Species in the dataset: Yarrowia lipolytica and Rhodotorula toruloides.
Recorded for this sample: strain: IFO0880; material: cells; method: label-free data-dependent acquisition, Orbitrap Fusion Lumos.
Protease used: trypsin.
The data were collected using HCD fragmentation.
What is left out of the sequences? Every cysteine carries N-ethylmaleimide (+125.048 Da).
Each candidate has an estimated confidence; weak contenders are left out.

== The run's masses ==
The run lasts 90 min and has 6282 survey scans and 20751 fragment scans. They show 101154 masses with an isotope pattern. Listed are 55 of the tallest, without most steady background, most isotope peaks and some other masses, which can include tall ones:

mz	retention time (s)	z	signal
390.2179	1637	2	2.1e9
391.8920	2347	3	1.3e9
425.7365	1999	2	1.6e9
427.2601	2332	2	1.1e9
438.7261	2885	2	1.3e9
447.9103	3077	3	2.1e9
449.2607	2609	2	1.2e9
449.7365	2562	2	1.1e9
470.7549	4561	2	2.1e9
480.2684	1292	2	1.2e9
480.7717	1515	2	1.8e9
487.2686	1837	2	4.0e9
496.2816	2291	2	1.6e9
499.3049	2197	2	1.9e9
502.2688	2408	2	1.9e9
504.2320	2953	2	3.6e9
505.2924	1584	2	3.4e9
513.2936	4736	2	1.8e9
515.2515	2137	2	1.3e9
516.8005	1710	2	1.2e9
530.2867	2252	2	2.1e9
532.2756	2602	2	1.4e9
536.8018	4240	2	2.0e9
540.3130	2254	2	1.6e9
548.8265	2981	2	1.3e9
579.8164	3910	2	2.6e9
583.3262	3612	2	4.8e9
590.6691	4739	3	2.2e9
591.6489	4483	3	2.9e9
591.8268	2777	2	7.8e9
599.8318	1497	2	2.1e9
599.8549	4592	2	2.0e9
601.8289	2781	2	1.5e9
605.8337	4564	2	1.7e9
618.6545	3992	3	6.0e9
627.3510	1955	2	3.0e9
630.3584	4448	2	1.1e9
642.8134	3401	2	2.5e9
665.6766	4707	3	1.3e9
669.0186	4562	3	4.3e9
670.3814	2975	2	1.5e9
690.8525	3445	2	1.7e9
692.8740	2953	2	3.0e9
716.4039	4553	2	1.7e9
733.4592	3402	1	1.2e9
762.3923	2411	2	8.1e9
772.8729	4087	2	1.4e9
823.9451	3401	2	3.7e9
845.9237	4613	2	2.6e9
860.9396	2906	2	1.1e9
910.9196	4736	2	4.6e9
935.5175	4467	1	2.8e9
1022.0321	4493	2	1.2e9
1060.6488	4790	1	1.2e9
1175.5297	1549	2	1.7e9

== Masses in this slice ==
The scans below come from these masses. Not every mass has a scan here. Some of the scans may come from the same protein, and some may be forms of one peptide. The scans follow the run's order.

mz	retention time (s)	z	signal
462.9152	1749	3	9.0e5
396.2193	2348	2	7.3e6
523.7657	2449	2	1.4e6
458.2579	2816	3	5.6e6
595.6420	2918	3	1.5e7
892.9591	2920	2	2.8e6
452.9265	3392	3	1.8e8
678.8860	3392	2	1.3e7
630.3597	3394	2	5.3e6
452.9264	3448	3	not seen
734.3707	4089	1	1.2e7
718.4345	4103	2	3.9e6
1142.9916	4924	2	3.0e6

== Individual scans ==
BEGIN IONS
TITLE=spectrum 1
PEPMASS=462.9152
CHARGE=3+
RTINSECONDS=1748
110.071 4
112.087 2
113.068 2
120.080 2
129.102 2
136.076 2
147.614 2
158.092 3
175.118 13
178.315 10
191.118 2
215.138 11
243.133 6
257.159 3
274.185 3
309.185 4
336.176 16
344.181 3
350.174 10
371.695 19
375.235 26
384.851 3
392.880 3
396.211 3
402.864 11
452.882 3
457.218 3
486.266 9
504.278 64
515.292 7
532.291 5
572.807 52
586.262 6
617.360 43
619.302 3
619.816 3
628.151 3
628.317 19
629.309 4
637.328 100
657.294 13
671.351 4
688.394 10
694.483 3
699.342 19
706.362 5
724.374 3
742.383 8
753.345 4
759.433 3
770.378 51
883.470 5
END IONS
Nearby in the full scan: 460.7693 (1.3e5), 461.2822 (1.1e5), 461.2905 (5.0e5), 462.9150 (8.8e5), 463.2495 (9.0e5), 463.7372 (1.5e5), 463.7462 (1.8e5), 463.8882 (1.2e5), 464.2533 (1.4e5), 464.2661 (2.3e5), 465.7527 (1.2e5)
Hits:
  IEDRNAAIETVR (99%)
Peaks accounted for:
- immonium R-NH3, 112.087
- y1-NH3, 158.092
- y1, 175.118
- a2, 215.138
- b2, 243.133
- y2-NH3, 257.159
- y2, 274.185
- y5^2, 309.185
- int(IET), 344.181
- b6^2, 350.174
- y3, 375.235
- int(DRNA), 457.218
- y4-H2O, 486.266
- y4, 504.278
- y9^2, 515.292
- y10^2, 572.807
- y5, 617.360
- y11^2, 637.328
- a6, 671.351
- y6, 688.394
- b6, 699.342
- a7, 742.383
- b7-NH3, 753.345
- y7, 759.433
- b7, 770.378
- b8, 883.470

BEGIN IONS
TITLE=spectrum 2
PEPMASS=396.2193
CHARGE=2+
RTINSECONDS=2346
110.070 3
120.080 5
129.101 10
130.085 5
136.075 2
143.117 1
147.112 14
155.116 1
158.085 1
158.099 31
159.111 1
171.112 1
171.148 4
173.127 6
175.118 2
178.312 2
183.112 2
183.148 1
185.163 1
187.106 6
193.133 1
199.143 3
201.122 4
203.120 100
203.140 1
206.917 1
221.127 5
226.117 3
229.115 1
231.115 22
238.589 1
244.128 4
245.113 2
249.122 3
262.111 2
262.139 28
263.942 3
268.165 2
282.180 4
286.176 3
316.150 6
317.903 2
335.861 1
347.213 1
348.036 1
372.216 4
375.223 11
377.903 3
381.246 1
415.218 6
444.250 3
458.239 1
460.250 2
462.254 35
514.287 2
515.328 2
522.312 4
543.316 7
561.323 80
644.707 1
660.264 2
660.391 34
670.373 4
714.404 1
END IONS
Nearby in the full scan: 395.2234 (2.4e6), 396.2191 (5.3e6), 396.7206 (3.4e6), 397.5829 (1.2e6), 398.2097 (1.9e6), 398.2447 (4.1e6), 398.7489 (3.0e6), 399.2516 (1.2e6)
Hits:
  MVVSLDK (99%)
Peaks accounted for:
- y1-H2O, 129.101
- y1-NH3, 130.085
- y1, 147.112
- int(VS-CO), 159.111
- int(VV-CO), 171.148
- int(SL-CO), 173.127
- int(SL-H2O), 183.112
- int(VS), 187.106
- int(VV), 199.143
- int(SL), 201.122
- a2, 203.120
- b2, 231.115
- y2-H2O, 244.128
- y2-NH3, 245.113
- y2, 262.139
- int(VVS-H2O), 268.165
- int(VVS), 286.176
- int(SLD), 316.150
- y3, 375.223
- int(VSLD), 415.218
- y4, 462.254
- y5-H2O, 543.316
- y5, 561.323
- y6, 660.391

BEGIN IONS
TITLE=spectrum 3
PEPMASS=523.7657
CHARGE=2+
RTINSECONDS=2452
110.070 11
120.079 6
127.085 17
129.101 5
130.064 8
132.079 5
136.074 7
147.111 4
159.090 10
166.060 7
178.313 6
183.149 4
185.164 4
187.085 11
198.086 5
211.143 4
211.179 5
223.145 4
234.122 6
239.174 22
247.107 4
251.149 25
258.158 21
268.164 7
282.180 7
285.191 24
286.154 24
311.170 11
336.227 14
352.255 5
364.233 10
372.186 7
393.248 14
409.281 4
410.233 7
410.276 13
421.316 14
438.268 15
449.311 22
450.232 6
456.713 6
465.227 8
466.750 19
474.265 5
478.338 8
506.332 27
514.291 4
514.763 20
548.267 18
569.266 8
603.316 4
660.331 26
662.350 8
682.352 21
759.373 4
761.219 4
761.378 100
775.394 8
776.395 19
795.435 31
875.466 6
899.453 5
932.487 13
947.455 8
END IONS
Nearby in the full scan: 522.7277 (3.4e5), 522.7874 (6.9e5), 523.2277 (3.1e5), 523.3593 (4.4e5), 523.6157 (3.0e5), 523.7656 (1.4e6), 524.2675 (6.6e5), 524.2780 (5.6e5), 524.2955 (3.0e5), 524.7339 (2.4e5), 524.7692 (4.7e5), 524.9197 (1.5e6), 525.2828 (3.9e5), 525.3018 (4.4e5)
Hits:
  VWTGEELGR (90%)
Peaks accounted for:
- immonium W, 159.090
- a2, 258.158
- b2, 286.154
- y7-H2O^2, 372.186
- y8-H2O^2, 465.227
- y4, 474.265
- prec-H2O^2, 514.763
- y6, 660.331
- y7, 761.378
- y8, 947.455

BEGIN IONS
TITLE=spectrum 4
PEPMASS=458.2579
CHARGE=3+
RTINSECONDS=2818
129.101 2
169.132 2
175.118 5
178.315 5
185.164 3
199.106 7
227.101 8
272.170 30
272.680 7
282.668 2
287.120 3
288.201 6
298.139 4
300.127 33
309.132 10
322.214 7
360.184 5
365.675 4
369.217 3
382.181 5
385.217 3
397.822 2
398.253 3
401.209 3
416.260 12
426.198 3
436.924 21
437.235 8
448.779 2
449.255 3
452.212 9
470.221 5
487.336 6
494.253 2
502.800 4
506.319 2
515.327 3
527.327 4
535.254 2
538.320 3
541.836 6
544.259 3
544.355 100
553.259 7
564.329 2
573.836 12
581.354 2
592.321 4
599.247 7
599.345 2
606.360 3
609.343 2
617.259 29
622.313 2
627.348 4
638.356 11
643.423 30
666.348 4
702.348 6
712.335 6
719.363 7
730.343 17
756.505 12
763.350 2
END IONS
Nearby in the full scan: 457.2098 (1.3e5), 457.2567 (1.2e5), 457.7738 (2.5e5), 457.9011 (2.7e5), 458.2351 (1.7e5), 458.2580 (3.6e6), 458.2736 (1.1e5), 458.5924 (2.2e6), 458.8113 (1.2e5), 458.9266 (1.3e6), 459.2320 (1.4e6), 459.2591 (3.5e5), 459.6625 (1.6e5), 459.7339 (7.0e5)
Hits:
  PEAATM(ox)LVGALRK (99%)
Peaks accounted for:
- y1-H2O, 129.101
- a2, 199.106
- b2, 227.101
- y5^2, 272.680
- b3, 298.139
- y6^2, 322.214
- prec-CH4SO^3, 436.924
- b5-H2O, 452.212
- b5, 470.221
- y4, 487.336
- y9^2, 502.800
- y10-CH4SO^2, 506.319
- y5-NH3, 527.327
- y10^2, 538.320
- y11-CH4SO^2, 541.836
- y5, 544.355
- b6-CH4SO, 553.259
- y11^2, 573.836
- b6-H2O, 599.247
- y12-CH4SO^2, 606.360
- b6, 617.259
- y12^2, 638.356
- y6, 643.423
- b7-CH4SO, 666.348
- a7, 702.348
- b7-H2O, 712.335
- b7, 730.343
- y7, 756.505

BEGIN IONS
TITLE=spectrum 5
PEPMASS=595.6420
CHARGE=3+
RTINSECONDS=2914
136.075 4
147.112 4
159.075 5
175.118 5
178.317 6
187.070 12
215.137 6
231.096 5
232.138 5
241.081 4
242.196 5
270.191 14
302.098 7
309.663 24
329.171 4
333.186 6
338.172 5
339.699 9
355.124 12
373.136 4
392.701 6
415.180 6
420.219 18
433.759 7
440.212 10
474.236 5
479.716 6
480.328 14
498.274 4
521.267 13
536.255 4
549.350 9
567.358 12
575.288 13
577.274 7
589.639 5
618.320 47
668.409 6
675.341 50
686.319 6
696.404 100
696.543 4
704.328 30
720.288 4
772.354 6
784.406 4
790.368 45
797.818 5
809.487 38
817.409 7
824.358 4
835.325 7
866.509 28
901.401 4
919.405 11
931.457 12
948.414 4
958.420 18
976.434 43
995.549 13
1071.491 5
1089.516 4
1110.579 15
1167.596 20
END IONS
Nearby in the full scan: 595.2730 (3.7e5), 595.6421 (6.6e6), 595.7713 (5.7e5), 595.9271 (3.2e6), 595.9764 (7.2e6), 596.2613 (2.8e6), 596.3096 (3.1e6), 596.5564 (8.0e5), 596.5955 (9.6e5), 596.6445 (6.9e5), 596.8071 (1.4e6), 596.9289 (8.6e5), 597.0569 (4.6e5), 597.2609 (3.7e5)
Hits:
  RIPLSELGEDGPTSTGR (99%)
Peaks accounted for:
- int(TG), 159.075
- y1, 175.118
- int(GE), 187.070
- y2, 232.138
- a2, 242.196
- b2, 270.191
- int(GED), 302.098
- y6^2, 309.663
- y7-H2O^2, 329.171
- y3, 333.186
- y7^2, 338.172
- b6-H2O^2, 339.699
- int(LGED), 415.180
- y4, 420.219
- b8^2, 433.759
- y10-H2O^2, 479.716
- b4, 480.328
- b9^2, 498.274
- y5, 521.267
- y11-H2O^2, 536.255
- b5-H2O, 549.350
- b5, 567.358
- prec-H2O^3, 589.639
- y6, 618.320
- a6, 668.409
- y7, 675.341
- b6, 696.404
- y8-H2O, 772.354
- y8, 790.368
- b7, 809.487
- b8, 866.509
- y9-H2O, 901.401
- y9, 919.405
- y10-H2O, 958.420
- y10, 976.434
- b9, 995.549
- y11-H2O, 1071.491
- y11, 1089.516
- b10, 1110.579
- b11, 1167.596

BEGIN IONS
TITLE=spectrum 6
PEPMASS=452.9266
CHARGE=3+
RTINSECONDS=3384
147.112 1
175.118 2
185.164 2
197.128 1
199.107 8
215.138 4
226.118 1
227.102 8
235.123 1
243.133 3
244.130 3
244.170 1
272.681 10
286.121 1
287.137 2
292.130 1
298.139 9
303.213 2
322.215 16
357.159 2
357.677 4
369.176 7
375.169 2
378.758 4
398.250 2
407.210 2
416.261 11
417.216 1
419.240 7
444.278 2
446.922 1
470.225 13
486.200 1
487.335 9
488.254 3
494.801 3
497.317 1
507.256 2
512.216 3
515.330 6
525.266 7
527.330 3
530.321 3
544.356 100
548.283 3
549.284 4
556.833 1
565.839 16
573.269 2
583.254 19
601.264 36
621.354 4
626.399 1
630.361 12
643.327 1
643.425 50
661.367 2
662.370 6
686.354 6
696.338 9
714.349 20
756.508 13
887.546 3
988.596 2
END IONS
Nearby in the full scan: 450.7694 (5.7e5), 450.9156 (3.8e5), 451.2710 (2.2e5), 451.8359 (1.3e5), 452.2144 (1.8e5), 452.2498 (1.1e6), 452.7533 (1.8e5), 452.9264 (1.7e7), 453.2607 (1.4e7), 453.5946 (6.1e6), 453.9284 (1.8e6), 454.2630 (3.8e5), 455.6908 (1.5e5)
Against scan 4, this peptide measures about 15.99 Da lighter. Shared peaks include scan 4's b3, b5, y4, y5, y5^2, y6, y6^2 and y7. Shifted by that mass, divided by the ion's charge: scan 4's b6 to 601.264, b7 to 714.349, y9^2 to 494.801, y10^2 to 530.321, y11^2 to 565.839.
Hits:
  PEAATMLVGALRK (99%)
Peaks accounted for:
- y1, 147.112
- a2, 199.107
- int(AAT-H2O), 226.118
- b2, 227.102
- int(AAT), 244.130
- y4^2, 244.170
- y5^2, 272.681
- b3, 298.139
- y2, 303.213
- y6^2, 322.215
- b4, 369.176
- int(AATM), 375.169
- y7^2, 378.758
- int(GALR), 398.250
- int(ATML), 417.216
- y8^2, 444.278
- prec-H2O^3, 446.922
- b5, 470.225
- y4, 487.335
- y9^2, 494.801
- y5-NH3, 527.330
- y10^2, 530.321
- y5, 544.356
- y11-H2O^2, 556.833
- y11^2, 565.839
- a6, 573.269
- b6-H2O, 583.254
- b6, 601.264
- y12-H2O^2, 621.354
- y6-NH3, 626.399
- y12^2, 630.361
- y6, 643.425
- a7, 686.354
- b7-H2O, 696.338
- b7, 714.349
- y7, 756.508
- y8, 887.546
- y9, 988.596

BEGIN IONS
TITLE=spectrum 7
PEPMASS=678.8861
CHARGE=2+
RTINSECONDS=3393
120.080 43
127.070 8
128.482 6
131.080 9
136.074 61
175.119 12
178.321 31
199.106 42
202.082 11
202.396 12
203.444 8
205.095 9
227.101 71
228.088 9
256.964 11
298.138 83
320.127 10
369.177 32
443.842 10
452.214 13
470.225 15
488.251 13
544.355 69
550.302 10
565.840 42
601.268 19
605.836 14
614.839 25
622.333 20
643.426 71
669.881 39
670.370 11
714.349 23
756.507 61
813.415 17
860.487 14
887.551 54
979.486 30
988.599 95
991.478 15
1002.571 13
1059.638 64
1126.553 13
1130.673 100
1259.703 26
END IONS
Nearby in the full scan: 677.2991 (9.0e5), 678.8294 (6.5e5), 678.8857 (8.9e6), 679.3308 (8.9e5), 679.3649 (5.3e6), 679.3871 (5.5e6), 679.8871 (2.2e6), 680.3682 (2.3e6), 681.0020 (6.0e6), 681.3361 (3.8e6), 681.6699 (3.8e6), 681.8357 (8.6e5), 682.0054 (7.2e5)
The same neutral mass as scan 6, in a different charge state and at about the same time. The peaks in common include that scan's b6, b7, y5, y6, y7, y8, y9 and y11^2.
Hits:
  PEAATMLVGALRK (99%)
Peaks accounted for:
- a2, 199.106
- b2, 227.101
- b3, 298.138
- b4, 369.177
- b5-H2O, 452.214
- b5, 470.225
- y5, 544.355
- y11^2, 565.840
- b6, 601.268
- b12^2, 605.836
- y6, 643.426
- prec-H2O^2, 669.881
- prec-NH3^2, 670.370
- b7, 714.349
- y7, 756.507
- b8, 813.415
- y8, 887.551
- y9, 988.599
- y10, 1059.638
- y11, 1130.673
- y12, 1259.703

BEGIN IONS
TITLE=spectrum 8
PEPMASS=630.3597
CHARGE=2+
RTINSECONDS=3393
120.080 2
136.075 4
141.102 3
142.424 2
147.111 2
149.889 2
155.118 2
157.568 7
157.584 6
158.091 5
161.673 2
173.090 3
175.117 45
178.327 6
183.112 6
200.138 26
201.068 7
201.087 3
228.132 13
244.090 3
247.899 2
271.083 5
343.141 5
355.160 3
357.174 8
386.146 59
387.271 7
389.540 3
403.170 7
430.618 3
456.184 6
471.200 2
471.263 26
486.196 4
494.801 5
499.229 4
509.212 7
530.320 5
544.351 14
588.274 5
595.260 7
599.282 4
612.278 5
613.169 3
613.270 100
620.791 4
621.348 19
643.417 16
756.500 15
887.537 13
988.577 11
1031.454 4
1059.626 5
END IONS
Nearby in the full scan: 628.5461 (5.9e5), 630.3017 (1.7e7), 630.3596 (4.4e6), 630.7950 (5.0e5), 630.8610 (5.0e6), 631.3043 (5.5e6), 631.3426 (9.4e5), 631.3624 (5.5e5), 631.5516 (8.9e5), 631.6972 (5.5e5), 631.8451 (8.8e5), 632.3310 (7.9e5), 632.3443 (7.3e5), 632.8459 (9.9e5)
Relative to scan 7, this peptide measures about 97.05 Da lighter. Recurring here: that scan's y5, y6, y7, y8, y9 and y10. Moved by the same mass: scan 7's b3 to 201.087 (b2 here).
Hits:
  EAATMLVGALRK (99%)
Peaks accounted for:
- y1, 147.111
- a2, 173.090
- b2, 201.087
- int(VGA), 228.132
- b4-H2O, 355.160
- b5-H2O, 486.196
- y9^2, 494.801
- y10^2, 530.320
- y5, 544.351
- b6-H2O, 599.282
- prec-H2O^2, 621.348
- y6, 643.417
- y7, 756.500
- y8, 887.537
- y9, 988.577
- y10, 1059.626

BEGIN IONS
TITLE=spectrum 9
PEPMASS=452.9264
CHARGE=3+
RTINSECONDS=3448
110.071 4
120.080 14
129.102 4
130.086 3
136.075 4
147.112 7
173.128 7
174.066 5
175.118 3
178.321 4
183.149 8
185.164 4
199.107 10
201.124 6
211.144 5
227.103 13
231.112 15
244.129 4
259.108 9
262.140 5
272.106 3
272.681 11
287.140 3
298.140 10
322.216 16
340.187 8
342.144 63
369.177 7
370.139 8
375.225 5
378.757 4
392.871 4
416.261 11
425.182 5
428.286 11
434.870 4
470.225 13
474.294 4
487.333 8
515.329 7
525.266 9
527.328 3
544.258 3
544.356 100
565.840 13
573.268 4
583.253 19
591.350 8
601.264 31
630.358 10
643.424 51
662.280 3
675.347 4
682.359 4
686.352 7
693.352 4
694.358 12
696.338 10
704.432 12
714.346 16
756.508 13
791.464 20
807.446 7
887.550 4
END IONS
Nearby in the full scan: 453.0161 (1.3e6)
Same neutral mass as scan 7, in a different charge state. The peaks in common include that scan's b5, b6, b7, y5, y6, y7, y8 and y11^2.
Hits:
  PEAATMLVGALRK (99%)
Peaks accounted for:
- y1-H2O, 129.102
- y1-NH3, 130.086
- y1, 147.112
- a2, 199.107
- b2, 227.103
- int(AAT), 244.129
- y5^2, 272.681
- b3, 298.140
- y6^2, 322.216
- b4, 369.177
- y7^2, 378.757
- b5, 470.225
- y4, 487.333
- y5-NH3, 527.328
- y5, 544.356
- y11^2, 565.840
- a6, 573.268
- b6-H2O, 583.253
- b6, 601.264
- y12^2, 630.358
- y6, 643.424
- a7, 686.352
- b7-H2O, 696.338
- b7, 714.346
- y7, 756.508
- y8, 887.550

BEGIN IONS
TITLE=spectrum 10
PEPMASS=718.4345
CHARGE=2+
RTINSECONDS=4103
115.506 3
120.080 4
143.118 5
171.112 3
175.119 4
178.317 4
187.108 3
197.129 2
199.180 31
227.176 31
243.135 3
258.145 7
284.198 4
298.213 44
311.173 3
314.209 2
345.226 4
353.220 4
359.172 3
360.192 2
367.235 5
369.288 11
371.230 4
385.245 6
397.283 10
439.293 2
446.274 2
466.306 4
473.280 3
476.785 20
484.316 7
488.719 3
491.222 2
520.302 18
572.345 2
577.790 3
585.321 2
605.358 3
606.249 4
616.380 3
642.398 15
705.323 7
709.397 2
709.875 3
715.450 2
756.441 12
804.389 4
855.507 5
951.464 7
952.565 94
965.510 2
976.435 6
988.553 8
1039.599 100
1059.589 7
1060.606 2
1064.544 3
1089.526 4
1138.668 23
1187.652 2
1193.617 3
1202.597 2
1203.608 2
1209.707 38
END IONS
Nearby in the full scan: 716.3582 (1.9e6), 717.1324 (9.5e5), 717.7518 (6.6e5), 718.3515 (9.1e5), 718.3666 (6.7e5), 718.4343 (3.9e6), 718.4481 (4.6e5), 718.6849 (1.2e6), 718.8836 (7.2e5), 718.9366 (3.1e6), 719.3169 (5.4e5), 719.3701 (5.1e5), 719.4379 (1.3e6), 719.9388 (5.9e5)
Hits:
  LIAVSPVNPVTGIR (99%)
Peaks accounted for:
- int(AV-CO), 143.118
- int(AV), 171.112
- y1, 175.119
- int(VS), 187.108
- int(PV), 197.129
- a2, 199.180
- b2, 227.176
- int(AVS), 258.145
- int(IAV), 284.198
- b3, 298.213
- int(PVN), 311.173
- y3, 345.226
- a4, 369.288
- int(IAVS), 371.230
- b4, 397.283
- y4, 446.274
- b5-H2O, 466.306
- y9^2, 476.785
- b5, 484.316
- y10^2, 520.302
- y12^2, 605.358
- y6, 642.398
- y7, 756.441
- y8, 855.507
- y9, 952.565
- y10, 1039.599
- y11, 1138.668
- y12, 1209.707

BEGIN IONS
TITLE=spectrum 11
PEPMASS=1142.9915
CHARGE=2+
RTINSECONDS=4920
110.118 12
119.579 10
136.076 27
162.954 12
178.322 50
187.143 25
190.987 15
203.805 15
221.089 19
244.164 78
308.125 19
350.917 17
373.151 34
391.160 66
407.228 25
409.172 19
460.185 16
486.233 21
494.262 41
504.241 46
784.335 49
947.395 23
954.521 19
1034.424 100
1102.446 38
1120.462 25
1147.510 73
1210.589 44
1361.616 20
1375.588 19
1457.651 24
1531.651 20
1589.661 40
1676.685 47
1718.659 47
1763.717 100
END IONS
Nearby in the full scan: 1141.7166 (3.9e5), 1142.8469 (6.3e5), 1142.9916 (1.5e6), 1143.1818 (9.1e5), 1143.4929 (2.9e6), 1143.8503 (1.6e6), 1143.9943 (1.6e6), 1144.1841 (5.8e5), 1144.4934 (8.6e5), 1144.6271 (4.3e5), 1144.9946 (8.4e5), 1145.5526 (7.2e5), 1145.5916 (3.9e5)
Hits:
  YGSTISSCDVLSYCM(ox)YPK via the M+2 peak (80%)
Peaks accounted for:
- immonium Y, 136.076
- b2, 221.089
- y2, 244.164
- b3, 308.125
- b4-H2O, 391.160
- y3, 407.228
- b4, 409.172
- b5-H2O, 504.241
- b10-H2O, 1120.462

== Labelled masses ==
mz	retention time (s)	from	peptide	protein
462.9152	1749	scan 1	IEDRNAAIETVR	Pyruvate carboxylase (A0A0K3CJJ9)
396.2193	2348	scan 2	MVVSLDK	Phosducin domain-containing protein (A0A0K3C942)
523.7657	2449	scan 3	VWTGEELGR	Phosducin domain-containing protein (A0A0K3C942)
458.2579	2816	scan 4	PEAATM(ox)LVGALRK	Pyruvate carboxylase (A0A0K3CJJ9)
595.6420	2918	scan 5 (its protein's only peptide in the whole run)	RIPLSELGEDGPTSTGR	Uncharacterized protein (A0A2T0AHU0) (rests on one peptide)
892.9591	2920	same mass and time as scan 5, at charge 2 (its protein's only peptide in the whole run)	RIPLSELGEDGPTSTGR	Uncharacterized protein (A0A2T0AHU0) (rests on one peptide)
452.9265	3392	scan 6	PEAATMLVGALRK	Pyruvate carboxylase (A0A0K3CJJ9)
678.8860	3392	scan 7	PEAATMLVGALRK	Pyruvate carboxylase (A0A0K3CJJ9)
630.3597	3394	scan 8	EAATMLVGALRK	Pyruvate carboxylase (A0A0K3CJJ9)
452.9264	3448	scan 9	PEAATMLVGALRK	Pyruvate carboxylase (A0A0K3CJJ9)
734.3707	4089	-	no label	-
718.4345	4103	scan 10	LIAVSPVNPVTGIR	Pyruvate carboxylase (A0A0K3CJJ9)
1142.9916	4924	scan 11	YGSTISSCDVLSYCM(ox)YPK via the M+2 peak (uncertain)	Pyruvate carboxylase (A0A0K3CJJ9), if the peptide is right

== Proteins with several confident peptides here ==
- Scans 1, 4, 6, 7, 8, 9 and 10: 4 peptides of Pyruvate carboxylase (FGENESH: predicted gene_9.320, A0A0K3CJJ9). These scans cover residues 761-773, 1072-1085 and 1100-1111 of its 1190 residues. Scan 11 may belong here too.
- Scans 2 and 3: 2 peptides of Phosducin domain-containing protein (FGENESH: predicted gene_3.556, A0A0K3C942). These scans cover residues 112-118 and 652-660 of its 1559 residues.